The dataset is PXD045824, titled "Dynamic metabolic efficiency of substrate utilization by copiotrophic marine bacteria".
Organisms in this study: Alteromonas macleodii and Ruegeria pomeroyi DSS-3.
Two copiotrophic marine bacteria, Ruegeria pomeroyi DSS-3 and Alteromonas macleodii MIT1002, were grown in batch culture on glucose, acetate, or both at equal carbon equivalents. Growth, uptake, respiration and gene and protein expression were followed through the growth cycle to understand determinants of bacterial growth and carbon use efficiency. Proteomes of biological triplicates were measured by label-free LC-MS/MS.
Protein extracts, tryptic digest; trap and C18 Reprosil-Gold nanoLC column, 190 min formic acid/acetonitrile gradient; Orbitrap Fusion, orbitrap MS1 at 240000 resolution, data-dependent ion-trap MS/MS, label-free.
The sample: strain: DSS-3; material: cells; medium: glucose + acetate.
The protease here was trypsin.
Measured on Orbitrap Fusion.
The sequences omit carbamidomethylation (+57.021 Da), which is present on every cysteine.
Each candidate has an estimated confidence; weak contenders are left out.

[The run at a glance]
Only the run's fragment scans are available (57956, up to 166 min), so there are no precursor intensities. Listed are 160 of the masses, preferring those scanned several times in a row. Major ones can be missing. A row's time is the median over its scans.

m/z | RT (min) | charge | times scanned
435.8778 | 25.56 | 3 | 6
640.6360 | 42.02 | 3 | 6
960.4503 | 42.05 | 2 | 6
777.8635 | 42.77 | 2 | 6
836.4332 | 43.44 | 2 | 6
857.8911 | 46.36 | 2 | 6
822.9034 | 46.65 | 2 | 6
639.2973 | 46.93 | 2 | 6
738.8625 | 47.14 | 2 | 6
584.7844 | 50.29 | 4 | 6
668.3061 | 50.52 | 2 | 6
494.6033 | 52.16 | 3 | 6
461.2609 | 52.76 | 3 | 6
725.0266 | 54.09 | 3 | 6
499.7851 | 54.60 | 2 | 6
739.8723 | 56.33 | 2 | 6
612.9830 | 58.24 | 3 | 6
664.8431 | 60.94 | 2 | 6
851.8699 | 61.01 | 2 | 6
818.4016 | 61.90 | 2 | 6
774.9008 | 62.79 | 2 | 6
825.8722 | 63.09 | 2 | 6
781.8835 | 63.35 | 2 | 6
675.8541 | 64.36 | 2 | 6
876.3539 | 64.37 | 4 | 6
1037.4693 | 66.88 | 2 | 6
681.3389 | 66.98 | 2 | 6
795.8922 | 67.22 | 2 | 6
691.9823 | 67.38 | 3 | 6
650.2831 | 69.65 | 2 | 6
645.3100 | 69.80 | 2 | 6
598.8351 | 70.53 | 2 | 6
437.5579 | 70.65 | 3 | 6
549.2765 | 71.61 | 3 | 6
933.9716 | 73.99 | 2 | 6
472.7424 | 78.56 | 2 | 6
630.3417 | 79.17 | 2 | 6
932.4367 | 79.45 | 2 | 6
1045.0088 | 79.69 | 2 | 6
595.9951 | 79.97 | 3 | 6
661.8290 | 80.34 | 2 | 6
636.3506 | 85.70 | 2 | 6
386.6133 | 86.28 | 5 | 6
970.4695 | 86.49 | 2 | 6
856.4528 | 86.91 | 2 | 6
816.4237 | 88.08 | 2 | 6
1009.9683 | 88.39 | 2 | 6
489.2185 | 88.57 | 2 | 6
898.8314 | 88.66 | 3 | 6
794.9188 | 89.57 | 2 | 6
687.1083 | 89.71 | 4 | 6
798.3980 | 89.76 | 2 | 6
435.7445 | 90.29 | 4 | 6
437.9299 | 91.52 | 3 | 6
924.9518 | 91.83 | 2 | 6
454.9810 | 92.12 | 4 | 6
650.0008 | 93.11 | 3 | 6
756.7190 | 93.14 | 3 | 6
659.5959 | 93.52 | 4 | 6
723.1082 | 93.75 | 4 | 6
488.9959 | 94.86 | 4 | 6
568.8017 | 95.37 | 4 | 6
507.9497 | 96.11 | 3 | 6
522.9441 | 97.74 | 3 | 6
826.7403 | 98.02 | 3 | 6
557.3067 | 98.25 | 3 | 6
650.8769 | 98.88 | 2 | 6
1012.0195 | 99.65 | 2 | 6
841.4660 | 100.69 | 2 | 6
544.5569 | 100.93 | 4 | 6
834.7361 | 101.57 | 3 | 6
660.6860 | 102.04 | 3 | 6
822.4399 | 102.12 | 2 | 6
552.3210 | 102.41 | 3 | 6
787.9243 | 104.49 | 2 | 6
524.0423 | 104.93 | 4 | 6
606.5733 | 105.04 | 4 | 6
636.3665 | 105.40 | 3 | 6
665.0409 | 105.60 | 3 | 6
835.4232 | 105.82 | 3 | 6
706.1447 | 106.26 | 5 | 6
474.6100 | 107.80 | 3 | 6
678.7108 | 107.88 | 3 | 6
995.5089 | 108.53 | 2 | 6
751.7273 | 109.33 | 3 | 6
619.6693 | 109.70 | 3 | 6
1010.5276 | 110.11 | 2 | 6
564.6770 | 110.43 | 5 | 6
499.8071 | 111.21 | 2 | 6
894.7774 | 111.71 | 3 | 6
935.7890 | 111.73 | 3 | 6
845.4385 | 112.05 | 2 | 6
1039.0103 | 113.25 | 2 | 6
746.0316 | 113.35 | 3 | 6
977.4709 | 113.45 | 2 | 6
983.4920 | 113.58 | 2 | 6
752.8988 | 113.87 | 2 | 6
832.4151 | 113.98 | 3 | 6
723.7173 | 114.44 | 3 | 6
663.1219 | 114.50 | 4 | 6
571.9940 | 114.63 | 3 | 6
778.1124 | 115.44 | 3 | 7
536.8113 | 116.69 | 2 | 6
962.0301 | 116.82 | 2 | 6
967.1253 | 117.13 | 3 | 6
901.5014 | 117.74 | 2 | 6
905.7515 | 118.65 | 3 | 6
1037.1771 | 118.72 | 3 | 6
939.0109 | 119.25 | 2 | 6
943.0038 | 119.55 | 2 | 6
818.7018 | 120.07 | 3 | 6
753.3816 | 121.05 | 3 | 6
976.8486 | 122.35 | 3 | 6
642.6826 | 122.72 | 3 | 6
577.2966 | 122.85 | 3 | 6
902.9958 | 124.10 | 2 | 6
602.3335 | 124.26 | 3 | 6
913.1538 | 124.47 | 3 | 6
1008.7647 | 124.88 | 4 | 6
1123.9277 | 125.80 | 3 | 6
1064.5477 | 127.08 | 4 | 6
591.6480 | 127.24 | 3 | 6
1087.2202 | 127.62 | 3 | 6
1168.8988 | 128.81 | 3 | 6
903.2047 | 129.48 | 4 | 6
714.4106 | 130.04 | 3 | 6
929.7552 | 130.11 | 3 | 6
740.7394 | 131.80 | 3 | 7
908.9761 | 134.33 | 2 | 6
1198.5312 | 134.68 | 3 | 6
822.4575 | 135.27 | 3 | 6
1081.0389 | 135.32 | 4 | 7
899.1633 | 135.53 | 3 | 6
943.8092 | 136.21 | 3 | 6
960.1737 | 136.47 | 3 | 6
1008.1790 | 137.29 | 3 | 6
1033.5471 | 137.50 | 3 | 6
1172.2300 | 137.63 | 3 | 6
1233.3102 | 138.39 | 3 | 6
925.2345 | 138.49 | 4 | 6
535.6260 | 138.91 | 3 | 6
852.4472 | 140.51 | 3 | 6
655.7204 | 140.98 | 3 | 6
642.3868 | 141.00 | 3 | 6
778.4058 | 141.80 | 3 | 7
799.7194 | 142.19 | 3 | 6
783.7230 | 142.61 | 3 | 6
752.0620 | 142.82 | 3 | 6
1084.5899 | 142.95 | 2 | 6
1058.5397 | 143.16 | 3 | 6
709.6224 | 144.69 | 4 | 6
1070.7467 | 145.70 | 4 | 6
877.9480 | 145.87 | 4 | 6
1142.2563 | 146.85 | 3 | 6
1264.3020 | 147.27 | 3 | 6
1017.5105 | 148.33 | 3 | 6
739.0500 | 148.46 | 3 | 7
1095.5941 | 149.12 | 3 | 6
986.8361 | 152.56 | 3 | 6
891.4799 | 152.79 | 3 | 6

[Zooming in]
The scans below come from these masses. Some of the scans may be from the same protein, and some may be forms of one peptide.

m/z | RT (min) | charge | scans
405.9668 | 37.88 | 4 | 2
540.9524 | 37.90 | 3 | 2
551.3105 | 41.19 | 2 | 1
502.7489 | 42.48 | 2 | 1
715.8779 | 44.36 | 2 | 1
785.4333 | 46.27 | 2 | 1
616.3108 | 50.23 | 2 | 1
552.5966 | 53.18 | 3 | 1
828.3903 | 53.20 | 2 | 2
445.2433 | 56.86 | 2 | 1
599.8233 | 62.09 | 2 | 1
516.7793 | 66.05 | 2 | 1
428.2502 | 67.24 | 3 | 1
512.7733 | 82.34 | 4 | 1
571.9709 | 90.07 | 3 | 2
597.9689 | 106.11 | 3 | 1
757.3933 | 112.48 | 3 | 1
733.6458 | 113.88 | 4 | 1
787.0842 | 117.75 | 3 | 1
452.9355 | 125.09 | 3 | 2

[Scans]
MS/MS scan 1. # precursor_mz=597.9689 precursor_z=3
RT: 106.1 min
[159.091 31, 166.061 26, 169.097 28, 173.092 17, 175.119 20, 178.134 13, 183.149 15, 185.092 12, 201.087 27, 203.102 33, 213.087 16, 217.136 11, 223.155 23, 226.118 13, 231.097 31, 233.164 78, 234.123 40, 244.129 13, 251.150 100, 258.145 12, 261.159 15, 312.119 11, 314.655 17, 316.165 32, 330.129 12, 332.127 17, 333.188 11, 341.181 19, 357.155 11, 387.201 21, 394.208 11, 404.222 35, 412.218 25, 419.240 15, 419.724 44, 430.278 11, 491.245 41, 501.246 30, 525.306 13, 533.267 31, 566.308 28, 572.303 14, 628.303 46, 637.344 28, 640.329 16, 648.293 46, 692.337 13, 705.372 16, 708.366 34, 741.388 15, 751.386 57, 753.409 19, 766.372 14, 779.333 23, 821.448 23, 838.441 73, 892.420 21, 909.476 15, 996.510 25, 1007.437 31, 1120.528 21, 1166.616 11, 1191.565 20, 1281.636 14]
Ion assignments: 175.119 -> y1 | 333.188 -> y3 | 404.222 -> y4 | 533.267 -> y5 | 648.293 -> y6 | 779.333 -> y7 | 892.420 -> y8 | 1007.437 -> y9 | 1120.528 -> y10 | 1191.565 -> y11 | 766.372 -> y14^2+ | 261.159 -> b2 | 316.165 -> y3-NH3 | 387.201 -> y4-NH3 | 233.164 -> a2 | 341.181 -> internal-PDK | 412.218 -> internal-PDKA | 525.306 -> internal-PDKAI | 640.329 -> internal-PDKAID
Match: FLPDKAIDLMDEAASR
Match probability: 99%
Also possible: -
From: Chaperone protein ClpB (clpB, Q5LND5)

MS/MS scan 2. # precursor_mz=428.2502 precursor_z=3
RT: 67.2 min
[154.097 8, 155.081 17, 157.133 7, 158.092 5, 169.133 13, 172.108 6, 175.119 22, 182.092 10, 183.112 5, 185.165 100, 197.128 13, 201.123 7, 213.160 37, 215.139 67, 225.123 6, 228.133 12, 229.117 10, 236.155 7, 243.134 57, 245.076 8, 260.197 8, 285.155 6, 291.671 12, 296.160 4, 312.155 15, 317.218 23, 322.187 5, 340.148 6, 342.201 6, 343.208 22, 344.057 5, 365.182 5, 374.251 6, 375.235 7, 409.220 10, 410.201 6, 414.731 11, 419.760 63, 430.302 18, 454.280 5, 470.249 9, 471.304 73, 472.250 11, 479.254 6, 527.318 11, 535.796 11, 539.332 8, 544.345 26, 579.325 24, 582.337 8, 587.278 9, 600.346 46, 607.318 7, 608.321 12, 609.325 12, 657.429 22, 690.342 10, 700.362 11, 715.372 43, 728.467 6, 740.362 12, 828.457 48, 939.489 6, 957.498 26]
Ion assignments: 374.251 -> y3 | 471.304 -> y4 | 236.155 -> y4^2+ | 600.346 -> y5 | 715.372 -> y6 | 828.457 -> y7 | 414.731 -> y7^2+ | 957.498 -> y8 | 479.254 -> y8^2+ | 535.796 -> y9^2+ | 213.160 -> b2 | 454.280 -> y4-NH3 | 582.337 -> y5-H2O | 291.671 -> y5-H2O^2+ | 939.489 -> y8-H2O | 470.249 -> y8-H2O^2+ | 185.165 -> a2 | 201.123 -> internal-LD-CO | 215.139 -> internal-LE-CO | 225.123 -> internal-LE-H2O | 229.117 -> internal-LD | 243.134 -> internal-LE | 245.076 -> internal-DE | 342.201 -> internal-VLE
Match: IVLELDEPARK
Match probability: 99%
Also possible: -
From: Chaperone protein ClpB (clpB, Q5LND5)

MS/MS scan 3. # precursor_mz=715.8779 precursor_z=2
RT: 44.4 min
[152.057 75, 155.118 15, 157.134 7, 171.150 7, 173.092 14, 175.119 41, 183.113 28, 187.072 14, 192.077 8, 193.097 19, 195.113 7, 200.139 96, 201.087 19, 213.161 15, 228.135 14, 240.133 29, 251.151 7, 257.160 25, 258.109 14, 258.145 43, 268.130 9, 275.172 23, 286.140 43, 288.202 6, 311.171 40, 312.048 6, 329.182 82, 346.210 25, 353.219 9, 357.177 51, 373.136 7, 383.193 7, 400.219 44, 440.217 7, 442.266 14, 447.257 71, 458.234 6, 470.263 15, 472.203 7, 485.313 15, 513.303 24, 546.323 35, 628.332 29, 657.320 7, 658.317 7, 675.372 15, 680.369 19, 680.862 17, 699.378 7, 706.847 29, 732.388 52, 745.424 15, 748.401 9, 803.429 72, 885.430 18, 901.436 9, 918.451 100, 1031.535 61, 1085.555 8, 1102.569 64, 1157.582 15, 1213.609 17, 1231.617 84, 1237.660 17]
Ion assignments: 275.172 -> y2 | 346.210 -> y3 | 447.257 -> y4 | 546.323 -> y5 | 675.372 -> y6 | 732.388 -> y7 | 803.429 -> y8 | 918.451 -> y9 | 1031.535 -> y10 | 1102.569 -> y11 | 1231.617 -> y12 | 680.369 -> y13^2+ | 200.139 -> b2 | 329.182 -> b3 | 400.219 -> b4 | 513.303 -> b5 | 628.332 -> b6 | 699.378 -> b7 | 885.430 -> b9 | 1085.555 -> b11 | 257.160 -> y2-H2O | 258.145 -> y2-NH3 | 901.436 -> y9-NH3 | 1213.609 -> y12-H2O | 183.113 -> b2-NH3 | 311.171 -> b3-H2O | 383.193 -> b4-NH3 | 173.092 -> internal-TA | 187.072 -> internal-DA | 201.087 -> internal-EA | 258.109 -> internal-AGE | 268.130 -> internal-GEV-H2O | 286.140 -> internal-GEV | 357.177 -> internal-LDAG | 373.136 -> internal-DAGE | 442.266 -> internal-KEAL
Match: AKEALDAGEVTAQK
Match probability: 99%
Also possible: -
From: Chaperone protein ClpB (clpB, Q5LND5)

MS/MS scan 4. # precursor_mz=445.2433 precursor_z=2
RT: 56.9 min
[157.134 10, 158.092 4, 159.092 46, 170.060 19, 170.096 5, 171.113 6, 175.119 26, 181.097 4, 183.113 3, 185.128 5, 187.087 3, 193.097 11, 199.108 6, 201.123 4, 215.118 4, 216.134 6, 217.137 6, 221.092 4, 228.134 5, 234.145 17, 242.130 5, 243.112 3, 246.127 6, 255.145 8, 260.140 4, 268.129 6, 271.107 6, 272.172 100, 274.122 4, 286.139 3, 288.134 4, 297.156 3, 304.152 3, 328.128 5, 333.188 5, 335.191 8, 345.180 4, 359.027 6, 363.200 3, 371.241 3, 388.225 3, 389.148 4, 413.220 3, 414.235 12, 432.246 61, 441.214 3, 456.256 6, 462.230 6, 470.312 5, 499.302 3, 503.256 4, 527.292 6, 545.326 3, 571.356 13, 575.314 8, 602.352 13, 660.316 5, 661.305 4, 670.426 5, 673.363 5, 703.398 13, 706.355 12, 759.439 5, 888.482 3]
Ion assignments: 234.145 -> y2 | 335.191 -> y3 | 432.246 -> y4 | 545.326 -> y5 | 602.352 -> y6 | 703.398 -> y7 | 288.134 -> b2 | 216.134 -> y2-H2O | 414.235 -> y4-H2O | 260.140 -> a2 | 268.129 -> internal-PTS-H2O | 286.139 -> internal-PTS | 159.092 -> imm W
Match: WTGIPTSK
Match probability: 99%
Also possible: -
From: Chaperone protein ClpB (clpB, Q5LND5)
Further peaks fit a co-eluting peptide: ALMLEGTR/2 at m/z 445.74, with 175.119 -> y1 | 185.128 -> b2 | 333.188 -> y3 | 462.230 -> y4 | 575.314 -> y5 | 706.355 -> y6

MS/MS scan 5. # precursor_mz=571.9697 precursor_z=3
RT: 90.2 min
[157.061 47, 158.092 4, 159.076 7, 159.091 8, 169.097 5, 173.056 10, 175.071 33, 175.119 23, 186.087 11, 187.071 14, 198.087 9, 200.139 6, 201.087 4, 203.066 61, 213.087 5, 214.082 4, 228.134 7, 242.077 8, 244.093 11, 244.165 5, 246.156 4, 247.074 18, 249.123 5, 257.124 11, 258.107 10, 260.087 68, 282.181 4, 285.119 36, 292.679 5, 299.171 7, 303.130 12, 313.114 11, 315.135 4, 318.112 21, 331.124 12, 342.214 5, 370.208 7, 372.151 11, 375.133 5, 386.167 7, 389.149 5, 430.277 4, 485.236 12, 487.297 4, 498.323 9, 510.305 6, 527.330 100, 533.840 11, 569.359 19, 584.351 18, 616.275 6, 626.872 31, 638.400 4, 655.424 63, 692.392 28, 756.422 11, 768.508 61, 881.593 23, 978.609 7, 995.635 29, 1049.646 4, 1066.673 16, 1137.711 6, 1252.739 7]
Ion assignments: 175.119 -> y1 | 246.156 -> y2 | 430.277 -> y4 | 527.330 -> y5 | 655.424 -> y6 | 768.508 -> y7 | 881.593 -> y8 | 995.635 -> y9 | 498.323 -> y9^2+ | 1066.673 -> y10 | 533.840 -> y10^2+ | 1137.711 -> y11 | 569.359 -> y11^2+ | 1252.739 -> y12 | 626.872 -> y12^2+ | 692.392 -> y13^2+ | 756.422 -> y15^2+ | 203.066 -> b2 | 260.087 -> b3 | 331.124 -> b4 | 158.092 -> y1-NH3 | 342.214 -> y3-NH3 | 510.305 -> y5-NH3 | 638.400 -> y6-NH3 | 978.609 -> y9-NH3 | 1049.646 -> y10-NH3 | 242.077 -> b3-H2O | 313.114 -> b4-H2O | 175.071 -> a2 | 303.130 -> a4 | 159.076 -> internal-DA-CO | 169.097 -> internal-PA | 173.056 -> internal-DG | 186.087 -> internal-AN | 187.071 -> internal-DA | 200.139 -> internal-NL-CO | 228.134 -> internal-NL | 244.093 -> internal-DGA | 247.074 -> internal-MD | 257.124 -> internal-AAN | 258.107 -> internal-DAA | 282.181 -> internal-PAL | 299.171 -> internal-ANL | 318.112 -> internal-AMD | 370.208 -> internal-AANL | 372.151 -> internal-DAAN | 375.133 -> internal-DGAM | 389.149 -> internal-AMDA
Match: SDGAMDAANLIKPALAR
Match probability: 99%
Also possible: -
From: Chaperone protein ClpB (clpB, Q5LND5)

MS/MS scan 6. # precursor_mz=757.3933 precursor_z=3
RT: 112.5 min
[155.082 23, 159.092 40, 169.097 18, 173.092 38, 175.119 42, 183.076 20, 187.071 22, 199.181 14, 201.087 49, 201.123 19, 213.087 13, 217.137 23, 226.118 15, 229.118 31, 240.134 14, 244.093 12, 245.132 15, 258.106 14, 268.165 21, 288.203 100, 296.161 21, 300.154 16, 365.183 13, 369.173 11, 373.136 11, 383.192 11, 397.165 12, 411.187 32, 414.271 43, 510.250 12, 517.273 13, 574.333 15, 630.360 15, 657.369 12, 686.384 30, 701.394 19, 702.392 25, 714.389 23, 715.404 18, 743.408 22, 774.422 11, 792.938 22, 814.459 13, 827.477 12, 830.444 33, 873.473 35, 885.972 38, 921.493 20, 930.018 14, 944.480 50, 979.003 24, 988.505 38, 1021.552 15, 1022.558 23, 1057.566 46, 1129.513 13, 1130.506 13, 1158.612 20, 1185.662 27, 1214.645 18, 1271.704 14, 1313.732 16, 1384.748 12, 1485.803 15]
Ion assignments: 175.119 -> y1 | 288.203 -> y2 | 517.273 -> y4 | 630.360 -> y5 | 701.394 -> y6 | 830.444 -> y7 | 944.480 -> y8 | 1057.566 -> y9 | 1185.662 -> y10 | 657.369 -> y11^2+ | 1384.748 -> y12 | 1485.803 -> y13 | 743.408 -> y13^2+ | 792.938 -> y14^2+ | 885.972 -> y16^2+ | 921.493 -> y17^2+ | 979.003 -> y18^2+ | 201.087 -> b2 | 183.076 -> b2-H2O | 296.161 -> b3-H2O | 411.187 -> b4-H2O | 173.092 -> a2 | 187.071 -> internal-DA | 201.123 -> internal-VT | 229.118 -> internal-LD | 244.093 -> internal-NE | 258.106 -> internal-AGE | 300.154 -> internal-ALD | 373.136 -> internal-DAGE
Match: EALDAGEVTAQKLNEAINDIR
Match probability: 99%
Also possible: -
From: Chaperone protein ClpB (clpB, Q5LND5)

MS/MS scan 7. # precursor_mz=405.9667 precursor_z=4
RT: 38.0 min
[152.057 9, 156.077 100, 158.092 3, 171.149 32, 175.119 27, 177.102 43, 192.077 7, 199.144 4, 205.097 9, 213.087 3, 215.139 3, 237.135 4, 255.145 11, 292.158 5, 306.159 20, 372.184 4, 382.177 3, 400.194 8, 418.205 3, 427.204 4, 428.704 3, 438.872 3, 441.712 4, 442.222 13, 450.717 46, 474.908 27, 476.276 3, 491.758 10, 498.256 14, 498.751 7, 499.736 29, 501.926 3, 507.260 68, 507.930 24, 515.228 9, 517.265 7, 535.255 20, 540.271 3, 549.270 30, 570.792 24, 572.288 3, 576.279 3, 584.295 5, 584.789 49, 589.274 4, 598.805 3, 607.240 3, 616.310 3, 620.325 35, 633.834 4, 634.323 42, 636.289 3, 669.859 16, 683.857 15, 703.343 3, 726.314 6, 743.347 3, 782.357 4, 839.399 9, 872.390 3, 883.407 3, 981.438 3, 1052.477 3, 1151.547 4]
Ion assignments: 156.077 -> y1 | 255.145 -> y2 | 474.908 -> y13^3+ | 507.930 -> y14^3+ | 199.144 -> b2 | 598.805 -> b11^2+ | 634.323 -> b12^2+ | 683.857 -> b13^2+ | 237.135 -> y2-H2O | 616.310 -> y11-NH3^2+ | 703.343 -> y13-NH3^2+ | 171.149 -> a2 | 418.205 -> internal-SSSR
Match: VVSSSRPRPDDAVVH
Match probability: 99%
Also possible: -
From: Chaperone protein ClpB (clpB, Q5LND5)

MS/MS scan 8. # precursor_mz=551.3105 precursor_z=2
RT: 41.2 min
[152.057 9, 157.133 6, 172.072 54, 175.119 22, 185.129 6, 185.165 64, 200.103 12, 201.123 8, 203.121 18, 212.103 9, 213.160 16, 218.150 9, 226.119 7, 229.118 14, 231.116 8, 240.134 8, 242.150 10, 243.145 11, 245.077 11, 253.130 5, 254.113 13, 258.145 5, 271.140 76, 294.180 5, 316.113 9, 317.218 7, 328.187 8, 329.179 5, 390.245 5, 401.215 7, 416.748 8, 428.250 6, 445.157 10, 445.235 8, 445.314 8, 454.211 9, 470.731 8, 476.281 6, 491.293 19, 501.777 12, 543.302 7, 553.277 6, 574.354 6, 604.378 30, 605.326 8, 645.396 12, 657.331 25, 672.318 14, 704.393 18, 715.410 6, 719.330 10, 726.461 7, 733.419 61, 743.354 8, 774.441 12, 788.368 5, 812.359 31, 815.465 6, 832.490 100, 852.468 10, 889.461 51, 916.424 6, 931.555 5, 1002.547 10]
Ion assignments: 218.150 -> y2 | 317.218 -> y3 | 445.314 -> y4 | 574.354 -> y5 | 645.396 -> y6 | 774.441 -> y7 | 889.461 -> y8 | 445.235 -> y8^2+ | 1002.547 -> y9 | 501.777 -> y9^2+ | 213.160 -> b2 | 328.187 -> b3 | 201.123 -> y2-NH3 | 185.165 -> a2 | 316.113 -> internal-DEA | 428.250 -> internal-AEKV | 445.157 -> internal-DEAE
Match: VLDEAEKVAK
Match probability: 99%
Also possible: -
From: Chaperone protein ClpB (clpB, Q5LND5)

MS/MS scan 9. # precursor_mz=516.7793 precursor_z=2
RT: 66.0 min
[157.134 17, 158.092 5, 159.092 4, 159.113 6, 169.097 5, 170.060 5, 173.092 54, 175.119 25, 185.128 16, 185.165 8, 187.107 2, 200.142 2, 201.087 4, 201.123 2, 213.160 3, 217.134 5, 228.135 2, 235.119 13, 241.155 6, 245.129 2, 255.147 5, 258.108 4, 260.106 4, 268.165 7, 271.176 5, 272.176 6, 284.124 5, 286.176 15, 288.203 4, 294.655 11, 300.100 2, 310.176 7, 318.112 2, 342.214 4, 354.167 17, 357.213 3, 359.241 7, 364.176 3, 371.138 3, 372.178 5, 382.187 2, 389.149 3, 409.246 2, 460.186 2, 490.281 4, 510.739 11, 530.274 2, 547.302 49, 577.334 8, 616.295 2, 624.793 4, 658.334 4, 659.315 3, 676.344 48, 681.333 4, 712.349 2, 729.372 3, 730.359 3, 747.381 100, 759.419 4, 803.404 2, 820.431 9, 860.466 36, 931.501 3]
Ion assignments: 175.119 -> y1 | 288.203 -> y2 | 359.241 -> y3 | 490.281 -> y4 | 547.302 -> y5 | 676.344 -> y6 | 747.381 -> y7 | 860.466 -> y8 | 931.501 -> y9 | 173.092 -> b2 | 286.176 -> b3 | 357.213 -> b4 | 158.092 -> y1-NH3 | 271.176 -> y2-NH3 | 342.214 -> y3-NH3 | 530.274 -> y5-NH3 | 658.334 -> y6-H2O | 659.315 -> y6-NH3 | 729.372 -> y7-H2O | 730.359 -> y7-NH3 | 268.165 -> b3-H2O | 157.134 -> internal-AI-CO | 185.128 -> internal-AI | 201.087 -> internal-AE | 258.108 -> internal-AEG | 260.106 -> internal-GMA | 300.100 -> internal-EGM-H2O | 318.112 -> internal-EGM | 389.149 -> internal-AEGM
Match: TAIAEGMALR
Match probability: 99%
Also possible: -
From: Chaperone protein ClpB (clpB, Q5LND5)
Further peaks fit a co-eluting peptide: HPHPFLQDPAVYK/3 at m/z 516.94, with 235.119 -> b2 | 310.176 -> y2 | 372.178 -> b3 | 409.246 -> y3 | 577.334 -> y5 | 616.295 -> b5

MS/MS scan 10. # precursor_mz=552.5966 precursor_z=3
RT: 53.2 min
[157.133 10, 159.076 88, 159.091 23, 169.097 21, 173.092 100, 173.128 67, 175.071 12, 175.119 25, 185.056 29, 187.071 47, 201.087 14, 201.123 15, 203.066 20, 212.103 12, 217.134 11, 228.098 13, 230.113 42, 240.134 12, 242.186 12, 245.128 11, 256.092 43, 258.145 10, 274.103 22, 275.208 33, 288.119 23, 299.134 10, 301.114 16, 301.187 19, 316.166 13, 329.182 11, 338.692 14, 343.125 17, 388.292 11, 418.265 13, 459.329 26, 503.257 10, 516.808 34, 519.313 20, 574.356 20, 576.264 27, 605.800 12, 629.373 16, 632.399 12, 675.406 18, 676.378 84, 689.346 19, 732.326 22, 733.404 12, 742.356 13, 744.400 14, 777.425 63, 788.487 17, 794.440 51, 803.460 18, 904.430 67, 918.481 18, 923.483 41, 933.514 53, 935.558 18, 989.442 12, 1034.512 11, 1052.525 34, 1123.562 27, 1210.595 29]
Ion assignments: 275.208 -> y2 | 388.292 -> y3 | 459.329 -> y4 | 574.356 -> y5 | 794.440 -> y7 | 923.483 -> y8 | 1052.525 -> y9 | 1123.562 -> y10 | 1210.595 -> y11 | 605.800 -> y11^2+ | 742.356 -> y14^2+ | 173.092 -> b2 | 288.119 -> b3 | 1034.512 -> y9-H2O | 212.103 -> internal-ASA-H2O | 230.113 -> internal-ASA | 256.092 -> internal-ADS-H2O | 274.103 -> internal-ADS
Match: TADSASAEEGYDALKK
Match probability: 99%
Also possible: -
From: Chaperone protein ClpB (clpB, Q5LND5)
Further peaks fit a co-eluting peptide: DADGNLTGTIK/2 at m/z 552.78, with 187.071 -> b2 | 418.265 -> y4 | 519.313 -> y5 | 632.399 -> y6 | 803.460 -> y8

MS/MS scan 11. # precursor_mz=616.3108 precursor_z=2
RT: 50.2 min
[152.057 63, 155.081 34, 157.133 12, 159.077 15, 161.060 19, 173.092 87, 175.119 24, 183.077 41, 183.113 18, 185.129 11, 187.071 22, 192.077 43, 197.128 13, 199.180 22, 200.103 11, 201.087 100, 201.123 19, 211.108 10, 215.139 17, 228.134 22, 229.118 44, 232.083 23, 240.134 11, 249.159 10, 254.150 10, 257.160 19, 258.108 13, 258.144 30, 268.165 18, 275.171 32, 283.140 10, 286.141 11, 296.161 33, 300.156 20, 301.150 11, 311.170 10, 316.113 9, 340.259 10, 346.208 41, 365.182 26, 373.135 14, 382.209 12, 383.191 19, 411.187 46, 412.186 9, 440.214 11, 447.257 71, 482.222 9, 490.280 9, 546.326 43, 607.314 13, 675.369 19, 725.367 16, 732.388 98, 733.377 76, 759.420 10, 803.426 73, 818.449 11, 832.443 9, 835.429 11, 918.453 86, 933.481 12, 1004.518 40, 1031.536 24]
Compared with scan 3, the neutral mass is about 199.13 Da lighter. Shared peaks include that scan's y3, y4, y5, y6, y7, y8, y9 and y10. Moved by the same mass: scan 3's b4 to 201.087 (b2 here).
Ion assignments: 275.171 -> y2 | 346.208 -> y3 | 447.257 -> y4 | 546.326 -> y5 | 675.369 -> y6 | 732.388 -> y7 | 803.426 -> y8 | 918.453 -> y9 | 1031.536 -> y10 | 201.087 -> b2 | 257.160 -> y2-H2O | 258.144 -> y2-NH3 | 183.077 -> b2-H2O | 296.161 -> b3-H2O | 411.187 -> b4-H2O | 482.222 -> b5-H2O | 173.092 -> a2 | 157.133 -> internal-AL-CO | 159.077 -> internal-DA-CO | 183.113 -> internal-VT-H2O | 185.129 -> internal-AL | 187.071 -> internal-DA | 200.103 -> internal-AQ | 201.123 -> internal-VT | 229.118 -> internal-LD | 258.108 -> internal-AGE | 283.140 -> internal-TAQ-H2O | 286.141 -> internal-GEV | 300.156 -> internal-ALD | 301.150 -> internal-TAQ | 373.135 -> internal-DAGE
Match: EALDAGEVTAQK
Match probability: 99%
Also possible: -
From: Chaperone protein ClpB (clpB, Q5LND5)

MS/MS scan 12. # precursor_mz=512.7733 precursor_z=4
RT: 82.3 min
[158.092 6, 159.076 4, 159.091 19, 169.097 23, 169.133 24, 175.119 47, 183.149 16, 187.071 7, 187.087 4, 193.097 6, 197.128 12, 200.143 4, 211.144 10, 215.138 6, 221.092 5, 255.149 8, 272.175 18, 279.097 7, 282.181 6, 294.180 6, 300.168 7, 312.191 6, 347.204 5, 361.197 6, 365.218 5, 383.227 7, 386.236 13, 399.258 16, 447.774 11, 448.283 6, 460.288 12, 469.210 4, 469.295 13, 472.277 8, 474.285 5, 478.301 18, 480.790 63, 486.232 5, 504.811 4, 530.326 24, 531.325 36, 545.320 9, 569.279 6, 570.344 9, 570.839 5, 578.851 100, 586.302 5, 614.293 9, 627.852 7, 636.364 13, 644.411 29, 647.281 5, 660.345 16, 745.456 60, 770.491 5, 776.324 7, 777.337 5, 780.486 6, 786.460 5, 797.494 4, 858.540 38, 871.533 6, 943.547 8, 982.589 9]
Ion assignments: 175.119 -> y1 | 399.258 -> y7^2+ | 480.790 -> y8^2+ | 530.326 -> y9^2+ | 578.851 -> y10^2+ | 386.236 -> y10^3+ | 636.364 -> y11^2+ | 300.168 -> b2 | 486.232 -> b4 | 614.293 -> b6 | 158.092 -> y1-NH3 | 780.486 -> y7-NH3 | 943.547 -> y8-NH3 | 472.277 -> y8-NH3^2+ | 627.852 -> y11-NH3^2+ | 272.175 -> a2 | 586.302 -> a6 | 159.076 -> internal-AD-CO | 169.133 -> internal-PV-CO | 183.149 -> internal-PL-CO | 187.071 -> internal-AD | 193.097 -> internal-GY-CO | 197.128 -> internal-PV | 211.144 -> internal-PL | 221.092 -> internal-GY | 279.097 -> internal-YD | 159.091 -> imm W
Match: WLADAGYDPVYGARPLKR
Match probability: 99%
Also possible: -
From: Chaperone protein ClpB (clpB, Q5LND5)

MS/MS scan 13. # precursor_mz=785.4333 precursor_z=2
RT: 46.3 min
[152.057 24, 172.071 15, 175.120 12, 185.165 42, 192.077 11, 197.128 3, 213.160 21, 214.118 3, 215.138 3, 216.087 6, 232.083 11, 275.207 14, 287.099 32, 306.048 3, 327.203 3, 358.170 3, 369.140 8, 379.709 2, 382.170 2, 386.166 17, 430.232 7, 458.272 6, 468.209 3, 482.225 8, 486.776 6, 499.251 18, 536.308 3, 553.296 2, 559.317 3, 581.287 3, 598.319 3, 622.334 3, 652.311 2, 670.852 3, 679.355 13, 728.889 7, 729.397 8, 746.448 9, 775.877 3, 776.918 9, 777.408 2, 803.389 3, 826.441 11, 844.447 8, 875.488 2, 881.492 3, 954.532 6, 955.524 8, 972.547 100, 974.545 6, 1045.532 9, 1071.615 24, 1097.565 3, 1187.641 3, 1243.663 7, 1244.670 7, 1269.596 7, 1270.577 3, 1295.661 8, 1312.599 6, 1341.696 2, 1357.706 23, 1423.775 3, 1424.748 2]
Ion assignments: 275.207 -> y2 | 746.448 -> y6 | 875.488 -> y7 | 972.547 -> y8 | 486.776 -> y8^2+ | 1071.615 -> y9 | 536.308 -> y9^2+ | 1243.663 -> y11 | 622.334 -> y11^2+ | 1357.706 -> y12 | 679.355 -> y12^2+ | 728.889 -> y13^2+ | 213.160 -> b2 | 327.203 -> b3 | 499.251 -> b5 | 598.319 -> b6 | 1295.661 -> b12 | 954.532 -> y8-H2O | 955.524 -> y8-NH3 | 482.225 -> b5-NH3 | 581.287 -> b6-NH3 | 185.165 -> a2 | 776.918 -> precursor-NH3^2+ | 172.071 -> internal-NG | 197.128 -> internal-VP | 214.118 -> internal-VN | 287.099 -> internal-NGD | 386.166 -> internal-VNGD | 729.397 -> y13^2+ iso1 | 1244.670 -> y11 iso1
Match: IVNGDVPESLRDKK
Match probability: 99%
Also possible: -
From: Chaperone protein ClpB (clpB, Q5LND5)

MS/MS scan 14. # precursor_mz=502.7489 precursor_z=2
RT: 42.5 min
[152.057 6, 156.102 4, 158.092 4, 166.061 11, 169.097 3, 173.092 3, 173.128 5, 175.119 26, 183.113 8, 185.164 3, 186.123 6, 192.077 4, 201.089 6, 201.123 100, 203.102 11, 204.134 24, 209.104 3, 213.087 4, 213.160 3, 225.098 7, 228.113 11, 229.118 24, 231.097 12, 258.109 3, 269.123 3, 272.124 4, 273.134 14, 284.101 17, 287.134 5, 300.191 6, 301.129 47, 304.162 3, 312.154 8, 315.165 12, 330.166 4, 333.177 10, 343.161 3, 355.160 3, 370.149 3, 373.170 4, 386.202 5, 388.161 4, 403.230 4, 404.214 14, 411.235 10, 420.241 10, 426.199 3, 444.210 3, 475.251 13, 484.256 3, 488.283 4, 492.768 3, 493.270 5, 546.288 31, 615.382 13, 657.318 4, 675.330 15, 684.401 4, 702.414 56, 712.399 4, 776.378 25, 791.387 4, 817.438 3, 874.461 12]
Ion assignments: 204.134 -> y2 | 333.177 -> y3 | 404.214 -> y4 | 475.251 -> y5 | 546.288 -> y6 | 675.330 -> y7 | 776.378 -> y8 | 229.118 -> b2 | 330.166 -> b3 | 186.123 -> y2-H2O | 315.165 -> y3-H2O | 386.202 -> y4-H2O | 657.318 -> y7-H2O | 312.154 -> b3-H2O | 201.123 -> a2 | 173.092 -> internal-EA-CO | 201.089 -> internal-EA | 203.102 -> internal-TE-CO | 213.087 -> internal-TE-H2O | 231.097 -> internal-TE | 258.109 -> internal-AEG | 272.124 -> internal-EAA | 343.161 -> internal-EAAA | 373.170 -> internal-TEAA
Match: DLTEAAAEGK
Match probability: 99%
Also possible: -
From: Chaperone protein ClpB (clpB, Q5LND5)
Further peaks fit a co-eluting peptide: YHSLVVER/2 at m/z 501.77, with 175.119 -> y1 | 301.129 -> b2 | 304.162 -> y2 | 388.161 -> b3 | 403.230 -> y3 | 615.382 -> y5 | 702.414 -> y6

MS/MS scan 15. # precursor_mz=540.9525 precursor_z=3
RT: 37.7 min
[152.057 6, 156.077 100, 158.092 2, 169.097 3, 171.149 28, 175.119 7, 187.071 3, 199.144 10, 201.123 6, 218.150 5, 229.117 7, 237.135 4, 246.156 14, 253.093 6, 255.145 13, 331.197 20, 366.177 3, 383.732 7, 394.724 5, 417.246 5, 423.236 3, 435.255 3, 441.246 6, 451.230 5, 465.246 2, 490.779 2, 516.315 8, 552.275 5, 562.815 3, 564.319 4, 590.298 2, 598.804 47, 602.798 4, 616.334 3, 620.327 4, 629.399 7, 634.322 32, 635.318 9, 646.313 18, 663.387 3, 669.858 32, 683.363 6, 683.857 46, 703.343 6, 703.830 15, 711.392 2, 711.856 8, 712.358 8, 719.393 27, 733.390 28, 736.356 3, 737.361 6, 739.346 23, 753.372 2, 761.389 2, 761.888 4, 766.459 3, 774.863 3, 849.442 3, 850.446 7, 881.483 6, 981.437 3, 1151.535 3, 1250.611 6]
The same neutral mass as scan 7, in a different charge state and at about the same time. The peaks in common include scan 7's b2, b11^2+, b12^2+, b13^2+, y1 and y2.
Ion assignments: 156.077 -> y1 | 255.145 -> y2 | 711.856 -> y13^2+ | 761.389 -> y14^2+ | 199.144 -> b2 | 435.255 -> b8^2+ | 598.804 -> b11^2+ | 634.322 -> b12^2+ | 683.857 -> b13^2+ | 733.390 -> b14^2+ | 237.135 -> y2-H2O | 703.343 -> y13-NH3^2+ | 1250.611 -> b12-NH3 | 171.149 -> a2 | 187.071 -> internal-DA | 712.358 -> y13^2+ iso1 | 761.888 -> y14^2+ iso1
Match: VVSSSRPRPDDAVVH
Match probability: 99%
Also possible: -
From: Chaperone protein ClpB (clpB, Q5LND5)
Further peaks fit a co-eluting peptide: VVDHIVAQAK/2 at m/z 540.31, with 218.150 -> y2 | 417.246 -> y4 | 451.230 -> b4 | 516.315 -> y5 | 629.399 -> y6 | 766.459 -> y7 | 881.483 -> y8

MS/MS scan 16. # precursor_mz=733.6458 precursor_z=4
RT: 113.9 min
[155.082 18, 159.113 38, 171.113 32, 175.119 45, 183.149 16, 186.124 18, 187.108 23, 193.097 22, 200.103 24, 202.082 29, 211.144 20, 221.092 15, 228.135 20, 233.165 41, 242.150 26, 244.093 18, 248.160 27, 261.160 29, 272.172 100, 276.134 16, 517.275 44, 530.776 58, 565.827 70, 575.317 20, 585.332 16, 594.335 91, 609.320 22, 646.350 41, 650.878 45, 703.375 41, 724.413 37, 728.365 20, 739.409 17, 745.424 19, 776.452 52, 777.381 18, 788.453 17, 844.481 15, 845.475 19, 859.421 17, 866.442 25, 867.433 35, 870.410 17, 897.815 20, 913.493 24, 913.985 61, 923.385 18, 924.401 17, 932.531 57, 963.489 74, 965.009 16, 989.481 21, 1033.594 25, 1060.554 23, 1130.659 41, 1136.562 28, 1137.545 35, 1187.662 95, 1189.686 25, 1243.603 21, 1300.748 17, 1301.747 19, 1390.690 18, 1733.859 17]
Ion assignments: 248.160 -> y2 | 776.452 -> y7 | 1033.594 -> y10 | 565.827 -> y11^2+ | 1187.662 -> y12 | 594.335 -> y12^2+ | 1300.748 -> y13 | 650.878 -> y13^2+ | 724.413 -> y14^2+ | 242.150 -> b3 | 870.410 -> b8 | 585.332 -> y12-H2O^2+ | 845.475 -> y16-H2O^2+ | 1301.747 -> y13 iso1
Match: AGLNDENRPLGSFLFLGPTGVGKTELTK
Match probability: 90%
Also possible: -
From: Chaperone protein ClpB (clpB, Q5LND5)

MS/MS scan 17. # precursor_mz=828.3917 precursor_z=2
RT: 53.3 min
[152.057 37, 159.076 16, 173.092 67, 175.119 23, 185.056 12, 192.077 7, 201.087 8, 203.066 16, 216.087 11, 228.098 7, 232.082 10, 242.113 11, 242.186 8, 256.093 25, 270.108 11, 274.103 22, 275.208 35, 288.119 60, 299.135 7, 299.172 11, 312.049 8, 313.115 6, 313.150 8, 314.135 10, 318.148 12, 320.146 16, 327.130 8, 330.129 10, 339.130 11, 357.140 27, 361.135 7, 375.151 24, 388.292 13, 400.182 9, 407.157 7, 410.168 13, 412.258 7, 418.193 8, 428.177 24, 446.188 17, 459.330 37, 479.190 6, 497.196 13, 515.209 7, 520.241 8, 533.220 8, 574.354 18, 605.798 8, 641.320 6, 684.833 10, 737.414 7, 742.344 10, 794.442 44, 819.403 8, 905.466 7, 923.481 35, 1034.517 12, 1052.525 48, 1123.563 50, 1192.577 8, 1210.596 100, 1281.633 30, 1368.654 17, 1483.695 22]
The same neutral mass as scan 10, at another charge and at about the same time. Shared peaks include scan 10's y5, y7, y8, y9, y10, y11, y11^2+ and y14^2+.
Ion assignments: 275.208 -> y2 | 388.292 -> y3 | 459.330 -> y4 | 574.354 -> y5 | 737.414 -> y6 | 794.442 -> y7 | 923.481 -> y8 | 1052.525 -> y9 | 1123.563 -> y10 | 1210.596 -> y11 | 605.798 -> y11^2+ | 1281.633 -> y12 | 641.320 -> y12^2+ | 1368.654 -> y13 | 684.833 -> y13^2+ | 1483.695 -> y14 | 742.344 -> y14^2+ | 173.092 -> b2 | 288.119 -> b3 | 375.151 -> b4 | 446.188 -> b5 | 533.220 -> b6 | 905.466 -> y8-H2O | 1034.517 -> y9-H2O | 1192.577 -> y11-H2O | 270.108 -> b3-H2O | 357.140 -> b4-H2O | 428.177 -> b5-H2O | 515.209 -> b6-H2O | 418.193 -> a5 | 159.076 -> internal-SA | 185.056 -> internal-DS-H2O | 201.087 -> internal-AE | 203.066 -> internal-DS | 242.186 -> internal-LK | 256.093 -> internal-ADS-H2O | 274.103 -> internal-ADS | 330.129 -> internal-AEE | 361.135 -> internal-DSAS | 407.157 -> internal-GYDA
Match: TADSASAEEGYDALKK
Match probability: 99%
Also possible: -
From: Chaperone protein ClpB (clpB, Q5LND5)

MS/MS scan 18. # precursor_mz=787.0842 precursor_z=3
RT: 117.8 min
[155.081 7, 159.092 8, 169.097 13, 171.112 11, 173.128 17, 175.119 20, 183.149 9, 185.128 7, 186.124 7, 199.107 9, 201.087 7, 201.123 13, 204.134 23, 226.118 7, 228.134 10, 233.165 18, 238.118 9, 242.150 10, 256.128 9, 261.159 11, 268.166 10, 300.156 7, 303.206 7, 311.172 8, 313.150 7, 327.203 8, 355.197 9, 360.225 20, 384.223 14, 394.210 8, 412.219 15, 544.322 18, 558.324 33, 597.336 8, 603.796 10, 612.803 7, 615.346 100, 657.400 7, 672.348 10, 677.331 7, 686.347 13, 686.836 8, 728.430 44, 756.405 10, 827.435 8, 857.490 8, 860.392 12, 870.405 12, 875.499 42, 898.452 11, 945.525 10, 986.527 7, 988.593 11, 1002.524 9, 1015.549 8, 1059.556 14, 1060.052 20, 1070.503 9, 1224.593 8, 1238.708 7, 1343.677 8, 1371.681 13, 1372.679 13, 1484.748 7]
Against scan 16, this peptide measures about 572.32 Da lighter. Shared peaks include that scan's b3 and b8. Moved by the same mass: that scan's y7 to 204.134 (y2 here), y12 to 615.346 (y7 here), y13 to 728.430 (y8 here).
Ion assignments: 204.134 -> y2 | 303.206 -> y3 | 360.225 -> y4 | 558.324 -> y6 | 615.346 -> y7 | 728.430 -> y8 | 875.499 -> y9 | 1002.524 -> y19^2+ | 1059.556 -> y20^2+ | 242.150 -> b3 | 870.405 -> b8 | 1224.593 -> b12 | 612.803 -> b12^2+ | 1484.748 -> b14 | 186.124 -> y2-H2O | 597.336 -> y7-H2O | 857.490 -> y9-H2O | 603.796 -> b12-H2O^2+ | 677.331 -> b13-H2O^2+ | 155.081 -> internal-GP | 171.112 -> internal-GL | 199.107 -> internal-PT | 228.134 -> internal-LN | 233.165 -> internal-FL-CO | 238.118 -> internal-GPT-H2O | 256.128 -> internal-GPT | 261.159 -> internal-FL | 268.166 -> internal-PLG | 313.150 -> internal-GPTG | 355.197 -> internal-PLGS | 412.219 -> internal-PTGVG | 1060.052 -> y20^2+ iso1
Match: AGLNDENRPLGSFLFLGPTGVGK
Match probability: 99%
Also possible: -
From: Chaperone protein ClpB (clpB, Q5LND5)

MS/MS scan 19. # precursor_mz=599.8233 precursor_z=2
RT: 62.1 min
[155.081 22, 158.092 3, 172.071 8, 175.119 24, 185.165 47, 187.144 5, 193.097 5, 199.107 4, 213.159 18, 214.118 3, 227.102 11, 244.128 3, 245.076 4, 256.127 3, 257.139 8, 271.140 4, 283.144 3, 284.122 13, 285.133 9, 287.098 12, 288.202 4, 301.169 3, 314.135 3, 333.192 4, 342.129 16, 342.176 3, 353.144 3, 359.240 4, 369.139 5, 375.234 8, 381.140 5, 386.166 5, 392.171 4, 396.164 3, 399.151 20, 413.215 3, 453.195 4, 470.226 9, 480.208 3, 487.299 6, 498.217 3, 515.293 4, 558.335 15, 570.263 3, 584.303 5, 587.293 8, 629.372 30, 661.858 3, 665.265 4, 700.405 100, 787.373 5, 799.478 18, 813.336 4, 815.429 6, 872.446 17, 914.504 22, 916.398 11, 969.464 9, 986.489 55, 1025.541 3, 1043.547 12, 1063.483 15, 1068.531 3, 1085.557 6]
Against scan 13, this peptide measures about 371.22 Da lighter. Recurring here: scan 13's b2. Shifted by that mass, divided by the ion's charge: that scan's y6 to 375.234 (y3 here), y8^2+ to 301.169 (y5^2+ here), y11 to 872.446 (y8 here), y12 to 986.489 (y9 here).
Ion assignments: 175.119 -> y1 | 288.202 -> y2 | 375.234 -> y3 | 301.169 -> y5^2+ | 815.429 -> y7 | 872.446 -> y8 | 986.489 -> y9 | 1085.557 -> y10 | 213.159 -> b2 | 158.092 -> y1-NH3 | 584.303 -> y5-NH3 | 969.464 -> y9-NH3 | 1068.531 -> y10-NH3 | 185.165 -> a2 | 172.071 -> internal-NG | 199.107 -> internal-PE-CO | 214.118 -> internal-VN | 227.102 -> internal-PE | 271.140 -> internal-VNG | 287.098 -> internal-NGD | 314.135 -> internal-PES | 386.166 -> internal-VNGD
Match: IVNGDVPESLR
Match probability: 99%
Also possible: -
From: Chaperone protein ClpB (clpB, Q5LND5)

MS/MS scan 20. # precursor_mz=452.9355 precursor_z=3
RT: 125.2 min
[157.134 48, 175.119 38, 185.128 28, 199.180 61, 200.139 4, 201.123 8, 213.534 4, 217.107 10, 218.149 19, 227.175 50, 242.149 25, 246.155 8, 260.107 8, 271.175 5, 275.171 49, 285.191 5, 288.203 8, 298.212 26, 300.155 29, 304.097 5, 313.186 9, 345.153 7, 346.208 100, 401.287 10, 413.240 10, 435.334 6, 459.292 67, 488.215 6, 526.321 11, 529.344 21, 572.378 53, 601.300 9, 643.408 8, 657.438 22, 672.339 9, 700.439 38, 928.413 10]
Ion assignments: 218.149 -> y2 | 275.171 -> y3 | 346.208 -> y4 | 459.292 -> y5 | 572.378 -> y6 | 643.408 -> y7 | 700.439 -> y8 | 227.175 -> b2 | 298.212 -> b3 | 526.321 -> b5 | 200.139 -> y2-H2O | 201.123 -> y2-NH3 | 199.180 -> a2 | 157.134 -> internal-LA-CO | 185.128 -> internal-LA | 242.149 -> internal-GAL | 260.107 -> internal-MGA | 300.155 -> internal-ALD | 304.097 -> internal-DMG | 313.186 -> internal-IAGA | 413.240 -> internal-LALD
Match: LLALDMGALIAGAK
Match probability: 99%
Also possible: -
From: Chaperone protein ClpB (clpB, Q5LND5)

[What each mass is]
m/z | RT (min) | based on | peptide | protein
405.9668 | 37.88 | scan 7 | VVSSSRPRPDDAVVH | clpB
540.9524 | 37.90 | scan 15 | VVSSSRPRPDDAVVH | clpB
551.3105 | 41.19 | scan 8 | VLDEAEKVAK | clpB
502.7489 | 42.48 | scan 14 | DLTEAAAEGK | clpB
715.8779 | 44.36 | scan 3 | AKEALDAGEVTAQK | clpB
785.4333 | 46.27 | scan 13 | IVNGDVPESLRDKK | clpB
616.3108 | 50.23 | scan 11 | EALDAGEVTAQK | clpB
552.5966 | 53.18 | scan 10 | TADSASAEEGYDALKK | clpB
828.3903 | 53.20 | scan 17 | TADSASAEEGYDALKK | clpB
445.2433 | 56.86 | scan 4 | WTGIPTSK | clpB
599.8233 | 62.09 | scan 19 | IVNGDVPESLR | clpB
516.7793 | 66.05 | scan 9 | TAIAEGMALR | clpB
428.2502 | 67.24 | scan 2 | IVLELDEPARK | clpB
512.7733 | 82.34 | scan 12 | WLADAGYDPVYGARPLKR | clpB
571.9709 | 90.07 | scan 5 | SDGAMDAANLIKPALAR | clpB
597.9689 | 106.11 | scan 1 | FLPDKAIDLMDEAASR | clpB
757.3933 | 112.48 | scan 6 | EALDAGEVTAQKLNEAINDIR | clpB
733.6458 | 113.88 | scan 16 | AGLNDENRPLGSFLFLGPTGVGKTELTK | clpB
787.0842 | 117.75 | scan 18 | AGLNDENRPLGSFLFLGPTGVGK | clpB
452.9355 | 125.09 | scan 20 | LLALDMGALIAGAK | clpB

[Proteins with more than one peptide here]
- Scans 1, 2, 3, 4, 5, 6, 7, 8, 9, 10, 11, 12, 13, 14, 15, 16, 17, 18, 19 and 20: 18 peptides of Chaperone protein ClpB (clpB, Q5LND5). These scans cover residues 90-99, 122-144, 148-163, 167-176, 213-250, 289-305, 385-400, 542-549, 588-615, 790-818 and 858-872 of its 872 residues.